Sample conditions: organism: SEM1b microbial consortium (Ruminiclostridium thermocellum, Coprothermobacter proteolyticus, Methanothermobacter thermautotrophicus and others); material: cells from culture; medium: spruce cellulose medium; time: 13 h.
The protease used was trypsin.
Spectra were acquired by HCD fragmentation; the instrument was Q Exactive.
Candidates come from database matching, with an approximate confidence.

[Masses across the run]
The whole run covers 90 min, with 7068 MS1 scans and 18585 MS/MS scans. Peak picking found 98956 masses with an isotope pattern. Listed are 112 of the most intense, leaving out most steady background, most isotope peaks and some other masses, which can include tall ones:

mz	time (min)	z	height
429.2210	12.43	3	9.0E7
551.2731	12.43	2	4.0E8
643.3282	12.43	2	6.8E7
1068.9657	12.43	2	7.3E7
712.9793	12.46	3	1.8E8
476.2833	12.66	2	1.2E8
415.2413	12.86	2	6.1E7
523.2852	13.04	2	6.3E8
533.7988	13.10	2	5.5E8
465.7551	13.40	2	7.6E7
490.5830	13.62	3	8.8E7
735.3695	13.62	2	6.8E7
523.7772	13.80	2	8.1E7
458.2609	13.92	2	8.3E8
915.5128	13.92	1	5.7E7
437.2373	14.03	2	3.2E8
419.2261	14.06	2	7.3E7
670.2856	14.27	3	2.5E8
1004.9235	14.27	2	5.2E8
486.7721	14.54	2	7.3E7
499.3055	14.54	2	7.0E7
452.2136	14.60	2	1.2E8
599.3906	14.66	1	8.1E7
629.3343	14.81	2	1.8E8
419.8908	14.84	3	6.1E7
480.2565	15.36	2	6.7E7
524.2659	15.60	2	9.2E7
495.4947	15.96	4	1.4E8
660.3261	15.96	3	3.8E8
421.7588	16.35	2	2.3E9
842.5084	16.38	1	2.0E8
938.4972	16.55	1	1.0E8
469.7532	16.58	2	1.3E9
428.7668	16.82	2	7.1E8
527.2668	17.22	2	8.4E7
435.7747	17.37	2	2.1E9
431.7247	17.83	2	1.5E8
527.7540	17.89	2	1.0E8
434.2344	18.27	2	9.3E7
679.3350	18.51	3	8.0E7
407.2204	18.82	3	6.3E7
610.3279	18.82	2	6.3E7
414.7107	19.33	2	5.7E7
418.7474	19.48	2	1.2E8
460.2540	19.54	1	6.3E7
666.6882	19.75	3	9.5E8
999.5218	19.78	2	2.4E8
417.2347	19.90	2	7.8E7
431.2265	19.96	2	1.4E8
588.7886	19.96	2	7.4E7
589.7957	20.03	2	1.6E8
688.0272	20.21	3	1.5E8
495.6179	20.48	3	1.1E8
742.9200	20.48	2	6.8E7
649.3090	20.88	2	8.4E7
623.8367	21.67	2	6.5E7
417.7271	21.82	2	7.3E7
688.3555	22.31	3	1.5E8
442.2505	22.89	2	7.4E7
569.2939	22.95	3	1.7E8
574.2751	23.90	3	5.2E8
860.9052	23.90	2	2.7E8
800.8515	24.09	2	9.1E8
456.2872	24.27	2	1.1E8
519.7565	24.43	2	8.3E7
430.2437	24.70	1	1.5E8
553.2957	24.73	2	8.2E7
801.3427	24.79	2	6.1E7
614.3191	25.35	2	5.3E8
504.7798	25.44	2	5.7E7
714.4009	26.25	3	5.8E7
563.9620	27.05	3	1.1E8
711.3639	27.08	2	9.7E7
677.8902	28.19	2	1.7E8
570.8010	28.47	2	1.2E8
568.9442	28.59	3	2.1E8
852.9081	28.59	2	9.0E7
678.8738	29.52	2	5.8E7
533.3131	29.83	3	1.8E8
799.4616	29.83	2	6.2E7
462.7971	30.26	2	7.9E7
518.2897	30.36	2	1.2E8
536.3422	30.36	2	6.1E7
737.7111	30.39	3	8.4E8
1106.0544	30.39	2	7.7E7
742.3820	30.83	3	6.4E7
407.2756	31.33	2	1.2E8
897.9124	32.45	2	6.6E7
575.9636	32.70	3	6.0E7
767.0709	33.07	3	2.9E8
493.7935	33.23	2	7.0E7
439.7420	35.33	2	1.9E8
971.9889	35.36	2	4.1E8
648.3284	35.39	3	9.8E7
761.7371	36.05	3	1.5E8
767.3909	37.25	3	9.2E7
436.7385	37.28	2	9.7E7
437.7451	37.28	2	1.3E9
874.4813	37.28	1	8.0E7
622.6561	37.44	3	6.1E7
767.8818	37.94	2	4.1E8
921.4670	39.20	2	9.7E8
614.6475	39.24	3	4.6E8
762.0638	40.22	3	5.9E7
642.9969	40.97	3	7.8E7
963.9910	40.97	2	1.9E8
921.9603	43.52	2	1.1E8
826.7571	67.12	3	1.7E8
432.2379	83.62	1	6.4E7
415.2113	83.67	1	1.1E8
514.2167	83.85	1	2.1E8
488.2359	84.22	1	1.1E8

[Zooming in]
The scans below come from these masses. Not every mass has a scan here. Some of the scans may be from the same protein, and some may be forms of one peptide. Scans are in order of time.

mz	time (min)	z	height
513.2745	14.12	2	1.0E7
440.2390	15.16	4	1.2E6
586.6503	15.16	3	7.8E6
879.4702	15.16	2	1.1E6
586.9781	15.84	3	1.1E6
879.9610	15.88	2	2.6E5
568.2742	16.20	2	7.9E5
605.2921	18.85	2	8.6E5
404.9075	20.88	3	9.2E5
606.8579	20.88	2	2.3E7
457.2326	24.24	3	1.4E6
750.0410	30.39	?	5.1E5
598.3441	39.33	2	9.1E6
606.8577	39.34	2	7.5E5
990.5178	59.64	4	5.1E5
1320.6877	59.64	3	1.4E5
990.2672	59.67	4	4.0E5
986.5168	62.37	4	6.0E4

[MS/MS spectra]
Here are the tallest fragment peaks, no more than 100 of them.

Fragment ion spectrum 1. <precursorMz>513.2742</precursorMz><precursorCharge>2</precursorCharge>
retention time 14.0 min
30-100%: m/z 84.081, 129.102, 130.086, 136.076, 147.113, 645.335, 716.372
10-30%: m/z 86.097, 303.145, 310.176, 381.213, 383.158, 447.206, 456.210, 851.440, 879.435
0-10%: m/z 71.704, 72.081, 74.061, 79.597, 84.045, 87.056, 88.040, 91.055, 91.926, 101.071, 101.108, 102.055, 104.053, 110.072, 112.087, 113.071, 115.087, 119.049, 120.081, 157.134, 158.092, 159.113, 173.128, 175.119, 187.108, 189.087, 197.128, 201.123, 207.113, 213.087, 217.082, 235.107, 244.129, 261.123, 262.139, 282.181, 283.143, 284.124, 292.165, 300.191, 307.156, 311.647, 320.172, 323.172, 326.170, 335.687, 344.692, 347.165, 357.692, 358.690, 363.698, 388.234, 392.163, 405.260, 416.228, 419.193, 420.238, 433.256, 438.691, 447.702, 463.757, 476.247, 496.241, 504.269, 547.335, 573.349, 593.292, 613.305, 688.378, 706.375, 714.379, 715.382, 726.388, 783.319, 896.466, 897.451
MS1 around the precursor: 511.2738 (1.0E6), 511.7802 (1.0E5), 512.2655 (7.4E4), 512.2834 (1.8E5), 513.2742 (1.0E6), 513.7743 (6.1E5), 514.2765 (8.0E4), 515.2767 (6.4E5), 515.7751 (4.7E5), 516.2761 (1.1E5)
Proposed peptides:
1. YRIPDAYK [99%]
From: Large ribosomal subunit protein uL6 (rplF, B5Y973, Coprothermobacter proteolyticus)
Assigned peaks: 84.08 = imm K-NH3 | 86.10 = imm L/I | 88.04 = imm D | 101.11 = imm K | 112.09 = imm R-NH3 | 129.10 = y1-H2O | 130.09 = y1-NH3 | 136.08 = imm Y | 147.11 = y1 | 207.11 = int(AY-CO) | 213.09 = int(PD) | 235.11 = int(AY) | 284.12 = int(PDA) | 292.17 = y2-H2O | 303.15 = b2-NH3 | 310.18 = y2 | 320.17 = b2 | 323.17 = b5++ | 326.17 = int(IPD) | 358.69 = b6++ | 381.21 = y3 | 405.26 = a3 | 416.23 = b3-NH3 | 433.26 = b3 | 496.24 = y4 | 504.27 = precursor-H2O++ | 593.29 = y5 | 645.34 = b5 | 688.38 = a6 | 706.38 = y6 | 716.37 = b6 | 851.44 = a7 | 879.44 = b7

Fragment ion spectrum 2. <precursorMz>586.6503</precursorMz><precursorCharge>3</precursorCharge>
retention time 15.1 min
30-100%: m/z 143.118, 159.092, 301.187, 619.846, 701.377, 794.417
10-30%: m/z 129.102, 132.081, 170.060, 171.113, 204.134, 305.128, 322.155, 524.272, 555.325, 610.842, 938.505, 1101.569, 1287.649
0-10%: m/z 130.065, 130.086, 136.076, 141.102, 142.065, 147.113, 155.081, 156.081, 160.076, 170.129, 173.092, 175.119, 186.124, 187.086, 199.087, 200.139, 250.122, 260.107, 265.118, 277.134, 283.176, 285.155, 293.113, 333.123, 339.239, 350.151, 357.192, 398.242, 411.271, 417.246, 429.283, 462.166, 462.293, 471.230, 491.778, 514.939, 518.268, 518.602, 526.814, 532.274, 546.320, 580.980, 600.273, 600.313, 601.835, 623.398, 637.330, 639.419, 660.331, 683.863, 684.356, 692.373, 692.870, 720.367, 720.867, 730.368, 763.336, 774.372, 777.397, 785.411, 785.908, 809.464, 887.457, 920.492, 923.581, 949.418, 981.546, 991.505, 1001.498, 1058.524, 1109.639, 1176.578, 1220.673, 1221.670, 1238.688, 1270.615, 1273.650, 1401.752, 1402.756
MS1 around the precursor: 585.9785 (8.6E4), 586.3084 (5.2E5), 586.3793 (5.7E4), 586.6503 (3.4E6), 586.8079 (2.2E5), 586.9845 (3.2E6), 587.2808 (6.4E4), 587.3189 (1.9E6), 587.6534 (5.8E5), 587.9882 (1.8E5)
Proposed peptides:
1. GIWYEGEQRPLKPGK [99%]
From: Large ribosomal subunit protein uL6 (rplF, B5Y973, Coprothermobacter proteolyticus)
Assigned peaks: 129.10 = y1-H2O | 130.09 = y1-NH3 | 136.08 = imm Y | 143.12 = a2 | 147.11 = y1 | 155.08 = int(PG) | 159.09 = imm W | 171.11 = b2 | 186.12 = y2-H2O | 204.13 = y2 | 265.12 = int(YE-CO) | 283.18 = y3-H2O | 293.11 = int(YE) | 301.19 = y3 | 322.16 = int(WY-CO) | 339.24 = int(PLK) | 350.15 = int(WY) | 357.19 = b3 | 411.27 = y4-H2O | 429.28 = y4 | 462.29 = y8++ | 471.23 = int(GEQR) | 526.81 = y9++ | 546.32 = y10-H2O++ | 555.33 = y10++ | 580.98 = precursor-NH3+++ | 600.27 = b10-NH3++ | 610.84 = y11-H2O++ | 619.85 = y11++ | 639.42 = y6 | 692.37 = y12-H2O++ | 692.87 = y12-NH3++ | 701.38 = y12++ | 720.87 = b12-NH3++ | 785.41 = y13-H2O++ | 785.91 = y13-NH3++ | 794.42 = y13++ | 923.58 = y8 | 1109.64 = y10 | 1220.67 = y11-H2O | 1221.67 = y11-NH3 | 1238.69 = y11 | 1401.75 = y12 | 1402.76 = y12 13C

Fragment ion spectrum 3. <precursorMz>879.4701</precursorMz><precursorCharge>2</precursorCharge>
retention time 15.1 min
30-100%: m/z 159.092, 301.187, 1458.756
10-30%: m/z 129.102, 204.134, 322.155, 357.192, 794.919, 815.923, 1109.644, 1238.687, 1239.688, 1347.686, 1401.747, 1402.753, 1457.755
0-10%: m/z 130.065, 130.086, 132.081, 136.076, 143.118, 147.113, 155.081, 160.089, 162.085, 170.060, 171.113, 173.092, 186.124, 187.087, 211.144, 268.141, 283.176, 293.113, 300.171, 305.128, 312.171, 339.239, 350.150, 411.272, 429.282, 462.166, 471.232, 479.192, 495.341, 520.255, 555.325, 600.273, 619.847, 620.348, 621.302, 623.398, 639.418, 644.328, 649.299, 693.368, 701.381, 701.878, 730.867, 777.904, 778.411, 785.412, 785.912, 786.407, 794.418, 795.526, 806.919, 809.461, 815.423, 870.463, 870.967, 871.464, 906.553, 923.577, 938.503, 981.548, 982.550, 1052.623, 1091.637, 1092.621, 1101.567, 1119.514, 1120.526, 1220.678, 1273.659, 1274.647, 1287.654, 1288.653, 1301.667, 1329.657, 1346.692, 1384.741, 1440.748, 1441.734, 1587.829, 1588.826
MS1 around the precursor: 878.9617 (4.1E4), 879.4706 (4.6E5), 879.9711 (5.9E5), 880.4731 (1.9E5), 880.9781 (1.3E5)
The same neutral mass as scan 2, in a different charge state and at about the same time. Shared peaks include scan 2's y8, y10, y10++, y11, y11++, y12, y12++ and y13++.
Proposed peptides:
1. GIWYEGEQRPLKPGK [99%]
From: Large ribosomal subunit protein uL6 (rplF, B5Y973, Coprothermobacter proteolyticus)
Assigned peaks: 129.10 = y1-H2O | 130.09 = y1-NH3 | 136.08 = imm Y | 143.12 = a2 | 147.11 = y1 | 155.08 = int(PG) | 159.09 = imm W | 171.11 = b2 | 186.12 = y2-H2O | 204.13 = y2 | 211.14 = int(PL) | 283.18 = y3-H2O | 293.11 = int(YE) | 300.17 = int(IW) | 301.19 = y3 | 322.16 = int(WY-CO) | 339.24 = int(PLK) | 350.15 = int(WY) | 357.19 = b3 | 411.27 = y4-H2O | 429.28 = y4 | 471.23 = int(GEQR) | 479.19 = int(WYE) | 495.34 = int(RPLK) | 520.26 = b4 | 555.33 = y10++ | 600.27 = b10-NH3++ | 619.85 = y11++ | 621.30 = a5 | 639.42 = y6 | 649.30 = b5 | 701.38 = y12++ | 701.88 = y12++ 13C | 777.90 = b13++ | 778.41 = b13++ 13C | 785.41 = y13-H2O++ | 794.42 = y13++ | 795.53 = y7 | 870.46 = precursor-H2O++ | 906.55 = y8-NH3 | 923.58 = y8 | 1052.62 = y9 | 1091.64 = y10-H2O | 1092.62 = y10-NH3 | 1109.64 = y10 | 1119.51 = b9 | 1120.53 = b9 13C | 1220.68 = y11-H2O | 1238.69 = y11 | 1301.67 = a11 | 1329.66 = b11 | 1401.75 = y12 | 1402.75 = y12 13C | 1457.76 = b12 | 1587.83 = y13 | 1588.83 = y13 13C

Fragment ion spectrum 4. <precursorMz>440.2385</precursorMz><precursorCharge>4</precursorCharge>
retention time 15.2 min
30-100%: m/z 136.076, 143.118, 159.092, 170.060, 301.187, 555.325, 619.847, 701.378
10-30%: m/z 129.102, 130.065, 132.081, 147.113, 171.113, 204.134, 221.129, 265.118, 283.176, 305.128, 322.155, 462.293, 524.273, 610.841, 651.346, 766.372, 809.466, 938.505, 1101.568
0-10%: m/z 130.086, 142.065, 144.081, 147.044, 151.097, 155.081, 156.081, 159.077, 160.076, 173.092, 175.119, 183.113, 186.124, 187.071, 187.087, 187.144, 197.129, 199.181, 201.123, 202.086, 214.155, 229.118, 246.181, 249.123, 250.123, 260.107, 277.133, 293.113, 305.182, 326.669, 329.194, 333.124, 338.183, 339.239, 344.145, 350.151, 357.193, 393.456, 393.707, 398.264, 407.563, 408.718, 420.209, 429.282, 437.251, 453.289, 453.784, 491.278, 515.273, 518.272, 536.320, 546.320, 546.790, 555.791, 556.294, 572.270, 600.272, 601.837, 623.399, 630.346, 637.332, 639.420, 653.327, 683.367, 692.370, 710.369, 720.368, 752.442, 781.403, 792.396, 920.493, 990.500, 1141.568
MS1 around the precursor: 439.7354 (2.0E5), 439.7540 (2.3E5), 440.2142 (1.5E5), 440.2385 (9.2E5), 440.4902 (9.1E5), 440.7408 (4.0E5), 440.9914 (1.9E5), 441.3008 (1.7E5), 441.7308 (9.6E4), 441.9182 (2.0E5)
The same neutral mass as scan 3, at another charge and at about the same time. The peaks in common include that scan's y1, y2, y3, y4, y6, y10++, y11++ and y12++.
Proposed peptides:
1. GIWYEGEQRPLKPGK [99%]
From: Large ribosomal subunit protein uL6 (rplF, B5Y973, Coprothermobacter proteolyticus)
Assigned peaks: 129.10 = y1-H2O | 130.09 = y1-NH3 | 136.08 = imm Y | 143.12 = a2 | 147.11 = y1 | 151.10 = y3++ | 155.08 = int(PG) | 159.08 = int(EG-CO) | 159.09 = imm W | 171.11 = b2 | 186.12 = y2-H2O | 187.07 = int(EG) | 204.13 = y2 | 265.12 = int(YE-CO) | 283.18 = y3-H2O | 293.11 = int(YE) | 301.19 = y3 | 322.16 = int(WY-CO) | 329.19 = a3 | 339.24 = int(PLK) | 350.15 = int(WY) | 357.19 = b3 | 398.26 = y7++ | 429.28 = y4 | 453.78 = y8-NH3++ | 462.29 = y8++ | 546.32 = y10-H2O++ | 555.33 = y10++ | 600.27 = b10-NH3++ | 610.84 = y11-H2O++ | 619.85 = y11++ | 639.42 = y6 | 692.37 = y12-H2O++ | 701.38 = y12++

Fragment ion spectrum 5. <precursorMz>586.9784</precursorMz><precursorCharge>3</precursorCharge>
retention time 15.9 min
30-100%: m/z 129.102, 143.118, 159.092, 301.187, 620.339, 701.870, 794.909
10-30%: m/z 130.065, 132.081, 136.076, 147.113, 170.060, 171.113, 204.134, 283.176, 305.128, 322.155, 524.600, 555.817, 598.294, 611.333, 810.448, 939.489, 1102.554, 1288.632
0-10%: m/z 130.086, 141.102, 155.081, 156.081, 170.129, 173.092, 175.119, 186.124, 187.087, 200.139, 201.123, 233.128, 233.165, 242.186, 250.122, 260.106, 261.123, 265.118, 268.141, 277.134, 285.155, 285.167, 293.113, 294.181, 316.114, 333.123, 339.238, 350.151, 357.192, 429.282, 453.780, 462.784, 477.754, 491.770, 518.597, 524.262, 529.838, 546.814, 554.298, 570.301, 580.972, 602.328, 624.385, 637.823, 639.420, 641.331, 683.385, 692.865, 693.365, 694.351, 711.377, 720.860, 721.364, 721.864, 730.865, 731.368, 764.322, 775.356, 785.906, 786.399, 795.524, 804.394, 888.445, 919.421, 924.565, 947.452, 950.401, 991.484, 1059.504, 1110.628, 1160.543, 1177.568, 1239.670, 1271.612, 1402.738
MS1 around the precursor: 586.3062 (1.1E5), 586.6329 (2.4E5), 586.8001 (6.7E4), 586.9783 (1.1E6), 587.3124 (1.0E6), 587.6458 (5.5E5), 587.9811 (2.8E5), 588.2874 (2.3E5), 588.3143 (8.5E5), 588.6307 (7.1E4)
Compared with scan 2, the neutral mass is about 0.98 Da heavier. The peaks in common include scan 2's b2, b3, y1, y2, y3, y4 and y6. Moved by the same mass, divided by the ion's charge: scan 2's y8 to 924.57, y8++ to 462.78, y10 to 1110.63, y10++ to 555.82, y11 to 1239.67.
Proposed peptides:
1. GIWYEGEQ(+0.98)RPLKPGK [99%]
From: Large ribosomal subunit protein uL6 (rplF, B5Y973, Coprothermobacter proteolyticus)
Assigned peaks: 129.10 = y1-H2O | 130.09 = y1-NH3 | 136.08 = imm Y | 143.12 = a2 | 147.11 = y1 | 155.08 = int(PG) | 159.09 = imm W | 171.11 = b2 | 186.12 = y2-H2O | 204.13 = y2 | 242.19 = int(LK) | 265.12 = int(YE-CO) | 283.18 = y3-H2O | 293.11 = int(YE) | 301.19 = y3 | 316.11 = int(EGE) | 322.16 = int(WY-CO) | 339.24 = int(PLK) | 350.15 = int(WY) | 357.19 = b3 | 429.28 = y4 | 462.78 = y8++ | 546.81 = y10-H2O++ | 555.82 = y10++ | 580.97 = precursor-H2O+++ | 611.33 = y11-H2O++ | 620.34 = y11++ | 639.42 = y6 | 692.87 = y12-H2O++ | 693.37 = y12-H2O++ 13C | 701.87 = y12++ | 720.86 = b12-H2O++ | 721.36 = b12-NH3++ | 721.86 = b12-NH3++ 13C | 785.91 = y13-H2O++ | 786.40 = y13-NH3++ | 794.91 = y13++ | 795.52 = y7 | 924.57 = y8 | 1110.63 = y10 | 1239.67 = y11 | 1402.74 = y12

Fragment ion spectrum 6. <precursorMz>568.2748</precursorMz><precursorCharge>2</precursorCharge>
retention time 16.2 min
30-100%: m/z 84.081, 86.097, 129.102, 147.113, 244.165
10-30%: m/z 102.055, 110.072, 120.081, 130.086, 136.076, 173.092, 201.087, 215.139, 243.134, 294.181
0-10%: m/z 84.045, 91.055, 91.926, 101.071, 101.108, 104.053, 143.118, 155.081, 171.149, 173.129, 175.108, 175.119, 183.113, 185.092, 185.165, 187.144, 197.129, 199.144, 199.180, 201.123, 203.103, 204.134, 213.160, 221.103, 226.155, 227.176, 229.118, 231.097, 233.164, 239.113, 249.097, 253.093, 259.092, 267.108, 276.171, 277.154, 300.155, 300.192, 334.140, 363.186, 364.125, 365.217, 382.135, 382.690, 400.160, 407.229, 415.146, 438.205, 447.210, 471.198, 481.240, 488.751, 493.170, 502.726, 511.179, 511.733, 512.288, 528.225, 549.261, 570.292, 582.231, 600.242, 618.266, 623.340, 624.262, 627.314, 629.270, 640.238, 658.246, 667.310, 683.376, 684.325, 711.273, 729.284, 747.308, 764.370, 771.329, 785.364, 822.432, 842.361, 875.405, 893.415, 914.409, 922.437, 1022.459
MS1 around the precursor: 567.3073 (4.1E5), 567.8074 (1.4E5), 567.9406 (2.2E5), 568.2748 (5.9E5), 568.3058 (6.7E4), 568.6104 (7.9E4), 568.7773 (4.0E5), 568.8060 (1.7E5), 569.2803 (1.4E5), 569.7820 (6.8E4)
Proposed peptides:
1. IEEHDFAFK [99%]
From: Translation initiation factor IF-3 (infC, L7VNR2, Thermoclostridium stercorarium)
Assigned peaks: 84.05 = imm E-H2O | 84.08 = imm K-NH3 | 86.10 = imm L/I | 101.11 = imm K | 102.06 = imm E | 110.07 = imm H | 120.08 = imm F | 129.10 = y1-H2O | 130.09 = y1-NH3 | 147.11 = y1 | 215.14 = a2 | 231.10 = int(EE-CO) | 239.11 = int(EH-CO) | 243.13 = b2 | 249.10 = int(EH-H2O) | 253.09 = int(HD) | 259.09 = int(EE) | 267.11 = int(EH) | 276.17 = y2-H2O | 277.15 = y2-NH3 | 294.18 = y2 | 334.14 = int(DFA) | 364.13 = int(EHD-H2O) | 365.22 = y3 | 382.14 = int(EHD) | 382.69 = y6++ | 400.16 = int(HDF) | 438.21 = y7-H2O++ | 447.21 = y7++ | 471.20 = int(HDFA) | 502.73 = y8-H2O++ | 511.18 = int(EEHD) | 511.73 = y8++ | 512.29 = y4 | 624.26 = b5 | 627.31 = y5 | 764.37 = y6 | 771.33 = b6 | 842.36 = b7 | 875.41 = y7-H2O | 893.42 = y7 | 1022.46 = y8

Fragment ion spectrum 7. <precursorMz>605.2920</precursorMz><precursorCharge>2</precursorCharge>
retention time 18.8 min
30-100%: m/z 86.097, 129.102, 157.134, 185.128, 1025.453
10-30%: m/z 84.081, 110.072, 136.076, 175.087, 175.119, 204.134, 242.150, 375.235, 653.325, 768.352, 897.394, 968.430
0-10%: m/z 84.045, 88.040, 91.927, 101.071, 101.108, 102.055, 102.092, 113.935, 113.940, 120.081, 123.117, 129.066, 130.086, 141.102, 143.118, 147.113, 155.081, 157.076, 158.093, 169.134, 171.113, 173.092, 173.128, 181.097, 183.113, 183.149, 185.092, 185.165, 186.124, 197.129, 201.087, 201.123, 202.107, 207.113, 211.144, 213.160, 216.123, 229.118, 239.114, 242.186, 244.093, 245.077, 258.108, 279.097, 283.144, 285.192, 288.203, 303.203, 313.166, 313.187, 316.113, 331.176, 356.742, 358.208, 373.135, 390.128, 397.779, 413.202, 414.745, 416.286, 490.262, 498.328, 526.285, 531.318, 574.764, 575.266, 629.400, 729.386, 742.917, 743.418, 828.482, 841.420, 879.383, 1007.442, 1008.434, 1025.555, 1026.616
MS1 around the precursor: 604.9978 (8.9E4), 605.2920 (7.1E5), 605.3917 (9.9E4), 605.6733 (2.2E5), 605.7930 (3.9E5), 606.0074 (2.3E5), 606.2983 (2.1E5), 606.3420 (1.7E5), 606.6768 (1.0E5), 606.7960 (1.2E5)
Proposed peptides:
1. ALGAEDYDSLR [99%]
From: Flavodoxin family protein (HA285_01285, A0A7J4MUG0, Methanothermobacter thermautotrophicus)
Assigned peaks: 84.05 = imm E-H2O | 86.10 = imm L/I | 88.04 = imm D | 101.07 = int(GA-CO) | 102.06 = imm E | 129.07 = int(GA) | 136.08 = imm Y | 143.12 = int(LG-CO) | 157.13 = a2 | 158.09 = y1-NH3 | 171.11 = int(LG) | 173.09 = int(AE-CO) | 173.13 = int(SL-CO) | 175.12 = y1 | 183.11 = int(SL-H2O) | 185.13 = b2 | 201.09 = int(AE) | 201.12 = int(SL) | 242.15 = b3 | 245.08 = int(ED) | 258.11 = int(GAE) | 279.10 = int(DY) | 285.19 = a4 | 288.20 = y2 | 313.19 = b4 | 316.11 = int(AED) | 358.21 = y3-NH3 | 373.14 = int(GAED) | 375.24 = y3 | 490.26 = y4 | 653.33 = y5 | 768.35 = y6 | 879.38 = y7-H2O | 897.39 = y7 | 968.43 = y8 | 1007.44 = y9-H2O | 1008.43 = y9-NH3 | 1025.45 = y9

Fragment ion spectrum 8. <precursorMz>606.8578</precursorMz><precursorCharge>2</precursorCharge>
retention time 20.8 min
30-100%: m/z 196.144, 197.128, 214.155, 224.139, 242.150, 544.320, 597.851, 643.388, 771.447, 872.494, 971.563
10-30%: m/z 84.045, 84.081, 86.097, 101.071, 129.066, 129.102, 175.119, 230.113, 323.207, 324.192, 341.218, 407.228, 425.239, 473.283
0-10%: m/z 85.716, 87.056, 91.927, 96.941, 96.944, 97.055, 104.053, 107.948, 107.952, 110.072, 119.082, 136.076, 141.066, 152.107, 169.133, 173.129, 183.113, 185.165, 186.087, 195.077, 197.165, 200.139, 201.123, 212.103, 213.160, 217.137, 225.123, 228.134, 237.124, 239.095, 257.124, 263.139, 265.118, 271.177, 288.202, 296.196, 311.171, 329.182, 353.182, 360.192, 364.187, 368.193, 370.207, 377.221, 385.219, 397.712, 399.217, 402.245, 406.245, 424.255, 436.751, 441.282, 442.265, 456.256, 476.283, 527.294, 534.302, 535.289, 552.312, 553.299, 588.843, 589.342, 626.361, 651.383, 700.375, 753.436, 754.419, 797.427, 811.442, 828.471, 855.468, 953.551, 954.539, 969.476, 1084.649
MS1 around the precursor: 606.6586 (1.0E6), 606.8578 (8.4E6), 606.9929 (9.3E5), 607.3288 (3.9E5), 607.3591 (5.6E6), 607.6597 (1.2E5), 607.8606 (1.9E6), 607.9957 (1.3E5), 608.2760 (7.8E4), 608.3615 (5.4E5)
Proposed peptides:
1. QLVTQVAANIR [99%]
From: Large ribosomal subunit protein uL6 (rplF, B5Y973, Coprothermobacter proteolyticus)
Assigned peaks: 84.05 = imm Q-NH3 | 86.10 = imm L/I | 87.06 = imm N | 101.07 = a1 | 173.13 = int(VT-CO) | 175.12 = y1 | 183.11 = int(VT-H2O) | 185.17 = int(LV-CO) | 186.09 = int(AN) | 200.14 = int(QV-CO) | 201.12 = int(VT) | 212.10 = int(TQ-H2O) | 213.16 = int(LV) | 214.16 = a2 | 224.14 = b2-H2O | 225.12 = b2-NH3 | 228.13 = int(QV) | 230.11 = int(TQ) | 242.15 = b2 | 257.12 = int(AAN) | 271.18 = y2-NH3 | 288.20 = y2 | 311.17 = int(VTQ-H2O) | 323.21 = b3-H2O | 324.19 = b3-NH3 | 329.18 = int(VTQ) | 341.22 = b3 | 370.21 = int(QVAA) | 385.22 = y3-NH3 | 402.25 = y3 | 424.26 = b4-H2O | 425.24 = b4-NH3 | 436.75 = y8++ | 442.27 = b4 | 456.26 = y4-NH3 | 473.28 = y4 | 527.29 = y5-NH3 | 544.32 = y5 | 552.31 = b5-H2O | 553.30 = b5-NH3 | 597.85 = precursor-H2O++ | 626.36 = y6-NH3 | 643.39 = y6 | 651.38 = b6-H2O | 754.42 = y7-NH3 | 771.45 = y7 | 855.47 = y8-NH3 | 872.49 = y8 | 953.55 = y9-H2O | 954.54 = y9-NH3 | 971.56 = y9 | 1084.65 = y10
Another precursor seems to contribute: KITYVMIGDPSHTLSR (3+), giving 476.28 = y4 | 700.38 = y6 | 797.43 = y7 | 969.48 = y9

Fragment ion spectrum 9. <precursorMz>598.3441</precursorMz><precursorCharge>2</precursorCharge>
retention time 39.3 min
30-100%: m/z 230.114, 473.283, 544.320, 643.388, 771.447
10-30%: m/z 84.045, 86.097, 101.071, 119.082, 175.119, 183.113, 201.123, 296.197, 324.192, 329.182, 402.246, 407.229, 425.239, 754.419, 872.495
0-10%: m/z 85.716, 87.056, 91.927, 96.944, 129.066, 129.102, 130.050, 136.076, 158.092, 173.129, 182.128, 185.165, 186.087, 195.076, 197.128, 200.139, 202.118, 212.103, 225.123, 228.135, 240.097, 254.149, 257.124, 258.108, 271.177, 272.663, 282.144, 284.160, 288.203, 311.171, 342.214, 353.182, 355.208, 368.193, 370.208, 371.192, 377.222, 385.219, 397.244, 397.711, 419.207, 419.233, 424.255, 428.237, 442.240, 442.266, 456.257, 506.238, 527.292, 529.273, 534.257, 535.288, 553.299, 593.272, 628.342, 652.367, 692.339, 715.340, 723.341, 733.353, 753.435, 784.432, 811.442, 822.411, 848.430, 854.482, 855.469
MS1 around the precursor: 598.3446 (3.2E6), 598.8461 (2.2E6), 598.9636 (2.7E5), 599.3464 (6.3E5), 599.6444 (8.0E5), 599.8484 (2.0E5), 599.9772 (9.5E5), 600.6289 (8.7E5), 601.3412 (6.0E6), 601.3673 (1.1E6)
Against scan 8, this peptide measures about 17.03 Da lighter. Recurring here: scan 8's y1, y2, y3, y4, y5, y6, y7 and y8. Moved by the same mass: scan 8's b2 to 225.12, b3 to 324.19, b4 to 425.24.
Proposed peptides:
1. (-17.03)-QLVTQVAANIR [99%]
From: Large ribosomal subunit protein uL6 (rplF, B5Y973, Coprothermobacter proteolyticus)
Assigned peaks: 84.05 = a1 | 86.10 = imm L/I | 87.06 = imm N | 101.07 = imm Q | 158.09 = y1-NH3 | 173.13 = int(VT-CO) | 175.12 = y1 | 183.11 = int(VT-H2O) | 186.09 = int(AN) | 197.13 = a2 | 200.14 = int(QV-CO) | 201.12 = int(VT) | 202.12 = int(TQ-CO) | 212.10 = int(TQ-H2O) | 225.12 = b2 | 228.14 = int(QV) | 230.11 = int(TQ) | 257.12 = int(AAN) | 271.18 = y2-NH3 | 272.66 = y5++ | 288.20 = y2 | 296.20 = a3 | 311.17 = int(VTQ-H2O) | 324.19 = b3 | 329.18 = int(VTQ) | 370.21 = int(QVAA) | 385.22 = y3-NH3 | 397.24 = a4 | 402.25 = y3 | 407.23 = b4-H2O | 425.24 = b4 | 428.24 = y8-NH3++ | 442.27 = int(LVTQ) | 456.26 = y4-NH3 | 473.28 = y4 | 527.29 = y5-NH3 | 535.29 = b5-H2O | 544.32 = y5 | 553.30 = b5 | 643.39 = y6 | 652.37 = b6 | 754.42 = y7-NH3 | 771.45 = y7 | 854.48 = y8-H2O | 855.47 = y8-NH3 | 872.50 = y8
Another precursor seems to contribute: QELYAQLVGVVSSPM(+15.99)R (3+), giving 258.11 = b2 | 371.19 = b3 | 419.21 = y3 | 506.24 = y4 | 534.26 = b4 | 593.27 = y5 | 692.34 = y6 | 733.35 = b6 | 848.43 = y8

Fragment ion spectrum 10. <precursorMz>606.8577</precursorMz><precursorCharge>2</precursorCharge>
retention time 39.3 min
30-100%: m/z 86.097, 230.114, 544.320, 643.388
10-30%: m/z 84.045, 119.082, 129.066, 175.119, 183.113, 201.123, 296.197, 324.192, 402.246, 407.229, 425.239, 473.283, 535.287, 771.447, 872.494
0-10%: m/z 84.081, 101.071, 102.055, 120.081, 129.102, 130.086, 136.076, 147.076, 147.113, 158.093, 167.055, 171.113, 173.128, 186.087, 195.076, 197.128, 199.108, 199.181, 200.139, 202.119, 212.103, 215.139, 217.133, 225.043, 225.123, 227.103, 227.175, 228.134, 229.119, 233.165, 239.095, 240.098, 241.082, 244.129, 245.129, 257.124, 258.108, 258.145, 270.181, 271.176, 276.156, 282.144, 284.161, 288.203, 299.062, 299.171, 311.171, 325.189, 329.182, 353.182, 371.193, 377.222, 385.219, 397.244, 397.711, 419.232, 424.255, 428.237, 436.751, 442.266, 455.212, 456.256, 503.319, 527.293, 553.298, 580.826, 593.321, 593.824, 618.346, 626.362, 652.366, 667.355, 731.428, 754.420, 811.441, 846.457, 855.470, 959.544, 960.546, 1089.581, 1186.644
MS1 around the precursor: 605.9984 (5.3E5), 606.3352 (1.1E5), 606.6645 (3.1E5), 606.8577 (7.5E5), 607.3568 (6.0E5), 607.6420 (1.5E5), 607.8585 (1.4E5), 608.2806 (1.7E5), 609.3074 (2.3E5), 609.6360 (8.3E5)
Same precursor as scan 8, but 19 min later. Shared peaks include scan 8's y2, y3, y4, y5, y6, y7, y8 and y8++.
Proposed peptides:
1. QLVTQVAANIR [99%]
From: Large ribosomal subunit protein uL6 (rplF, B5Y973, Coprothermobacter proteolyticus)
Assigned peaks: 84.05 = imm Q-NH3 | 86.10 = imm L/I | 101.07 = a1 | 158.09 = y1-NH3 | 171.11 = int(VA) | 173.13 = int(VT-CO) | 175.12 = y1 | 183.11 = int(VT-H2O) | 186.09 = int(AN) | 200.14 = int(QV-CO) | 201.12 = int(VT) | 202.12 = int(TQ-CO) | 212.10 = int(TQ-H2O) | 225.12 = b2-NH3 | 228.13 = int(QV) | 230.11 = int(TQ) | 257.12 = int(AAN) | 271.18 = y2-NH3 | 288.20 = y2 | 299.17 = int(QVA) | 311.17 = int(VTQ-H2O) | 324.19 = b3-NH3 | 329.18 = int(VTQ) | 385.22 = y3-NH3 | 402.25 = y3 | 424.26 = b4-H2O | 425.24 = b4-NH3 | 428.24 = y8-NH3++ | 436.75 = y8++ | 442.27 = b4 | 456.26 = y4-NH3 | 473.28 = y4 | 527.29 = y5-NH3 | 544.32 = y5 | 553.30 = b5-NH3 | 626.36 = y6-NH3 | 643.39 = y6 | 652.37 = b6-NH3 | 754.42 = y7-NH3 | 771.45 = y7 | 855.47 = y8-NH3 | 872.49 = y8
Another precursor seems to contribute: EQLIFPEIDIDKVEK (3+), giving 147.11 = y1 | 258.11 = b2 | 276.16 = y2 | 371.19 = b3 | 503.32 = y4 | 618.35 = y5 | 731.43 = y6 | 846.46 = y7 | 959.54 = y8

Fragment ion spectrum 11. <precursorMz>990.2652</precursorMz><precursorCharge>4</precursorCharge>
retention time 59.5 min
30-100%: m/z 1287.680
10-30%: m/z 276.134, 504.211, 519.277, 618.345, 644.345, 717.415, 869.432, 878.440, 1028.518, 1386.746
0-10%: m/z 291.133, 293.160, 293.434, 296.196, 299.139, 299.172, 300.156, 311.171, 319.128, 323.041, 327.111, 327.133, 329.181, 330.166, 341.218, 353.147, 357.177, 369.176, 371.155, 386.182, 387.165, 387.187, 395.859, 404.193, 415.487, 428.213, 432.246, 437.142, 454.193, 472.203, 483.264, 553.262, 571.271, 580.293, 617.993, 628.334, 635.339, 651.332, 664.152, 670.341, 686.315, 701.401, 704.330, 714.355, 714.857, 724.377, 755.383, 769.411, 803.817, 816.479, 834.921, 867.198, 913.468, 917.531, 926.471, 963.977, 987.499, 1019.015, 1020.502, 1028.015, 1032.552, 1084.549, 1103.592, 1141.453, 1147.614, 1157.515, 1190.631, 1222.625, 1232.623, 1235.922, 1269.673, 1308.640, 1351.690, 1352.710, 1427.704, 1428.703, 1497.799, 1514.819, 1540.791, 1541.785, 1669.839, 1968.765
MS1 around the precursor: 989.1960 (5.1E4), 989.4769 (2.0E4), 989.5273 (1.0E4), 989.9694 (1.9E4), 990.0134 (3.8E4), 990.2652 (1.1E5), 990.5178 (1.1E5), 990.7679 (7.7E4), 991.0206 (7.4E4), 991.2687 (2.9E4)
Proposed peptides:
1. DLQM(+15.99)SLGFSHPVVIQSIEGIQFQVPSADTVVVSGIDK selected as M+1 [95%]
From: Large ribosomal subunit protein uL6 (rplF, B5Y973, Coprothermobacter proteolyticus)
Assigned peaks: 276.13 = int(QF) | 296.20 = int(PVV) | 299.17 = int(GIQ) | 300.16 = int(IEG) | 329.18 = a3 | 330.17 = int(SIE) | 341.22 = int(VIQ) | 357.18 = b3 | 371.16 = int(PSAD) | 387.19 = int(SIEG) | 404.19 = int(QFQ) | 428.21 = int(EGIQ) | 432.25 = y4 | 472.20 = int(PSADT) | 504.21 = b4 | 519.28 = y5 | 571.27 = int(PSADTV) | 618.35 = y6 | 635.34 = y13-H2O++ | 644.35 = y13++ | 686.32 = b6-H2O | 704.33 = b6 | 714.36 = b13++ | 714.86 = b13++ 13C | 717.42 = y7 | 816.48 = y8 | 834.92 = b15++ | 869.43 = b16-H2O++ | 878.44 = b16++ | 917.53 = y9 | 926.47 = b17-NH3++ | 1019.02 = b19-H2O++ | 1028.02 = b19++ | 1028.52 = b19++ 13C | 1032.55 = y10 | 1084.55 = b20++ | 1103.59 = y11 | 1190.63 = y12 | 1269.67 = y13-H2O | 1287.68 = y13 | 1386.75 = y14 | 1427.70 = b13 | 1428.70 = b13 13C | 1497.80 = y15-NH3 | 1514.82 = y15 | 1540.79 = b14 | 1541.79 = b14 13C

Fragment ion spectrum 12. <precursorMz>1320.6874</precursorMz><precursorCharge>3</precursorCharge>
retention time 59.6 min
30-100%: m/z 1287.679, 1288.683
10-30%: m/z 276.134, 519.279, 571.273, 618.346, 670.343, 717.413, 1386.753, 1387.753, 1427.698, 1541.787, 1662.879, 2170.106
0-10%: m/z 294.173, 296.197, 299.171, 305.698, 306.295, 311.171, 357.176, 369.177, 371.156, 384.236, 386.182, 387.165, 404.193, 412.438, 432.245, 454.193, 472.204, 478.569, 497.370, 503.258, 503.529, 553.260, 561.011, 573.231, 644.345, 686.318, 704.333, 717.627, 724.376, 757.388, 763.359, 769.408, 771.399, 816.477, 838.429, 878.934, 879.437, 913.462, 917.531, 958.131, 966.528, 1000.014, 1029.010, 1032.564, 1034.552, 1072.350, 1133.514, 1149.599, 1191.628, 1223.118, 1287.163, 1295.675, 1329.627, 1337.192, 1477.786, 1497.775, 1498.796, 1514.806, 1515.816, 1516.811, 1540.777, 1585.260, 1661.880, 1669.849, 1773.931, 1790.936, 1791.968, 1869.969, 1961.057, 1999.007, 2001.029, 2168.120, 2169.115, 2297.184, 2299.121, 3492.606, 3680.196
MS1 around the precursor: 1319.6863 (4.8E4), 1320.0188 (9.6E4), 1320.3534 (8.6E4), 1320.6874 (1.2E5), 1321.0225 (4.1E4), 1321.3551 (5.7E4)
Proposed peptides:
1. DLQM(+15.99)SLGFSHPVVIQ(+0.98)SIEGIQFQVPSADTVVVSGIDK selected as M+2 [80%]
2. DLQM(+15.99)SLGFSHPVVIQSIEGIQFQVPSADTVVVSGIDK selected as M+3 [10%]
Deamidation and a 13C precursor both add about 1 Da.
From: Large ribosomal subunit protein uL6 (rplF, B5Y973, Coprothermobacter proteolyticus)
Assigned peaks under the best match: 296.20 = int(PVV) | 299.17 = int(GIQ) | 357.18 = b3 | 371.16 = int(PSAD) | 404.19 = int(QFQ) | 432.25 = y4 | 472.20 = int(PSADT) | 519.28 = y5 | 571.27 = int(PSADTV) | 573.23 = b5-H2O | 618.35 = y6 | 644.35 = y13++ | 686.32 = b6-H2O | 704.33 = b6 | 717.41 = y7 | 816.48 = y8 | 878.93 = b16++ | 879.44 = b16++ 13C | 917.53 = y9 | 1000.01 = b18++ | 1032.56 = y10 | 1287.68 = y13 | 1288.68 = y13 13C | 1386.75 = y14 | 1387.75 = y14 13C | 1427.70 = b13 | 1497.78 = y15-NH3 | 1514.81 = y15 | 1515.82 = y15 13C | 1516.81 = y29-H2O++ | 1540.78 = b14 | 1541.79 = b14 13C | 1661.88 = y16 | 1662.88 = y16 13C | 1669.85 = b15 | 1869.97 = b17 | 1999.01 = b18 | 2169.12 = b20 | 2170.11 = b20 13C | 2297.18 = b21

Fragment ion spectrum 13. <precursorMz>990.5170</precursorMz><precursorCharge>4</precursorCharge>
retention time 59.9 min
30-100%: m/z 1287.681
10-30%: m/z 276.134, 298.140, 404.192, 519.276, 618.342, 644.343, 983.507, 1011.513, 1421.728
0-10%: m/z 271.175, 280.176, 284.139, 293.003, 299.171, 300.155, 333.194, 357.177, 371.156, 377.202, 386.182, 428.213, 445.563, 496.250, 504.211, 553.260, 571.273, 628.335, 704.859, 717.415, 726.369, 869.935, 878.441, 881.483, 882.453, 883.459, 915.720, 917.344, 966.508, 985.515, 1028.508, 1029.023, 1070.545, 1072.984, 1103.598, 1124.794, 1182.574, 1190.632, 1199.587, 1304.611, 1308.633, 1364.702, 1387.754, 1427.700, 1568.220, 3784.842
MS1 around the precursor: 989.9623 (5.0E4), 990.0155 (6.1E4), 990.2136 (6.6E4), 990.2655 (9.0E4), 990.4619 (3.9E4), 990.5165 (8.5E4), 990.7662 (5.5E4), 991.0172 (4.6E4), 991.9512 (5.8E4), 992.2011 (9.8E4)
Proposed peptides:
1. DLQM(+15.99)SLGFSHPVVIQSIEGIQFQVPSADTVVVSGIDK selected as M+2 [85%]
From: Large ribosomal subunit protein uL6 (rplF, B5Y973, Coprothermobacter proteolyticus)
Assigned peaks: 276.13 = int(QF) | 299.17 = int(GIQ) | 300.16 = int(IEG) | 357.18 = b3 | 371.16 = int(PSAD) | 404.19 = int(QFQ) | 428.21 = int(EGIQ) | 504.21 = b4 | 519.28 = y5 | 571.27 = int(PSADTV) | 618.34 = y6 | 644.34 = y13++ | 717.42 = y7 | 869.94 = b16-NH3++ | 878.44 = b16++ | 985.52 = precursor-H2O++++ | 1103.60 = y11 | 1190.63 = y12 | 1287.68 = y13 | 1427.70 = b13

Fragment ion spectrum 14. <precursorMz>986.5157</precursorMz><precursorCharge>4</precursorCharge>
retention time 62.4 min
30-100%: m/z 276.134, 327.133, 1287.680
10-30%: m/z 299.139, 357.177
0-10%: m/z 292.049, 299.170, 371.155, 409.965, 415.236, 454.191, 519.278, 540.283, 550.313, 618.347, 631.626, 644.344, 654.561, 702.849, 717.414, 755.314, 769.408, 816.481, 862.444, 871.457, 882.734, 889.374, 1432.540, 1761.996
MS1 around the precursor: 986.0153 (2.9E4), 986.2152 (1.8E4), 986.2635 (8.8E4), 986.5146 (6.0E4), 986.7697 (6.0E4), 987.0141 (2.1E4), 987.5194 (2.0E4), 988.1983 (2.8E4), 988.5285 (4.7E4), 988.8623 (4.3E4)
Proposed peptides:
1. DLQMSLGFSHPVVIQSIEGIQFQVPSADTVVVSGIDK selected as M+2 [50%]
From: Large ribosomal subunit protein uL6 (rplF, B5Y973, Coprothermobacter proteolyticus), if the peptide is right
Assigned peaks: 276.13 = int(QF) | 299.17 = int(GIQ) | 357.18 = b3 | 371.16 = int(PSAD) | 519.28 = y5 | 618.35 = y6 | 644.34 = y13++ | 717.41 = y7 | 816.48 = y8 | 1287.68 = y13

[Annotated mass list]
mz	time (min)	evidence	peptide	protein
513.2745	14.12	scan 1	YRIPDAYK	rplF
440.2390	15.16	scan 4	GIWYEGEQRPLKPGK	rplF
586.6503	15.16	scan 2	GIWYEGEQRPLKPGK	rplF
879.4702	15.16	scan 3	GIWYEGEQRPLKPGK	rplF
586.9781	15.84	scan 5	GIWYEGEQ(+0.98)RPLKPGK	rplF
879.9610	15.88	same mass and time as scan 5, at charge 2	GIWYEGEQ(+0.98)RPLKPGK	rplF
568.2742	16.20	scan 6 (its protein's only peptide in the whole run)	IEEHDFAFK	infC (rests on one peptide)
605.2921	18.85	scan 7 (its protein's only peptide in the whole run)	ALGAEDYDSLR	Flavodoxin family protein (A0A7J4MUG0) (rests on one peptide)
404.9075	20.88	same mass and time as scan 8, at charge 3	QLVTQVAANIR	rplF
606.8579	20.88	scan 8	QLVTQVAANIR	rplF
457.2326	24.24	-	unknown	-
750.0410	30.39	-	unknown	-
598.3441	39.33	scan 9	(-17.03)-QLVTQVAANIR	rplF
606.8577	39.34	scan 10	QLVTQVAANIR	rplF
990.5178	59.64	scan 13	DLQM(+15.99)SLGFSHPVVIQSIEGIQFQVPSADTVVVSGIDK selected as M+2	rplF
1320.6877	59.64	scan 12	DLQM(+15.99)SLGFSHPVVIQ(+0.98)SIEGIQFQVPSADTVVVSGIDK selected as M+2 (uncertain)	rplF
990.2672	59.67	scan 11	DLQM(+15.99)SLGFSHPVVIQSIEGIQFQVPSADTVVVSGIDK selected as M+1	rplF
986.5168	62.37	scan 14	DLQMSLGFSHPVVIQSIEGIQFQVPSADTVVVSGIDK selected as M+2 (uncertain)	rplF, if the peptide is right

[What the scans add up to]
- Scans 1, 2, 3, 4, 5, 8, 9, 10, 11, 12 and 13: 4 peptides of Large ribosomal subunit protein uL6 (rplF, B5Y973, Coprothermobacter proteolyticus). These scans cover residues 102-149, 151-158 and 161-175 of its 181 residues. Scan 14 may belong here too.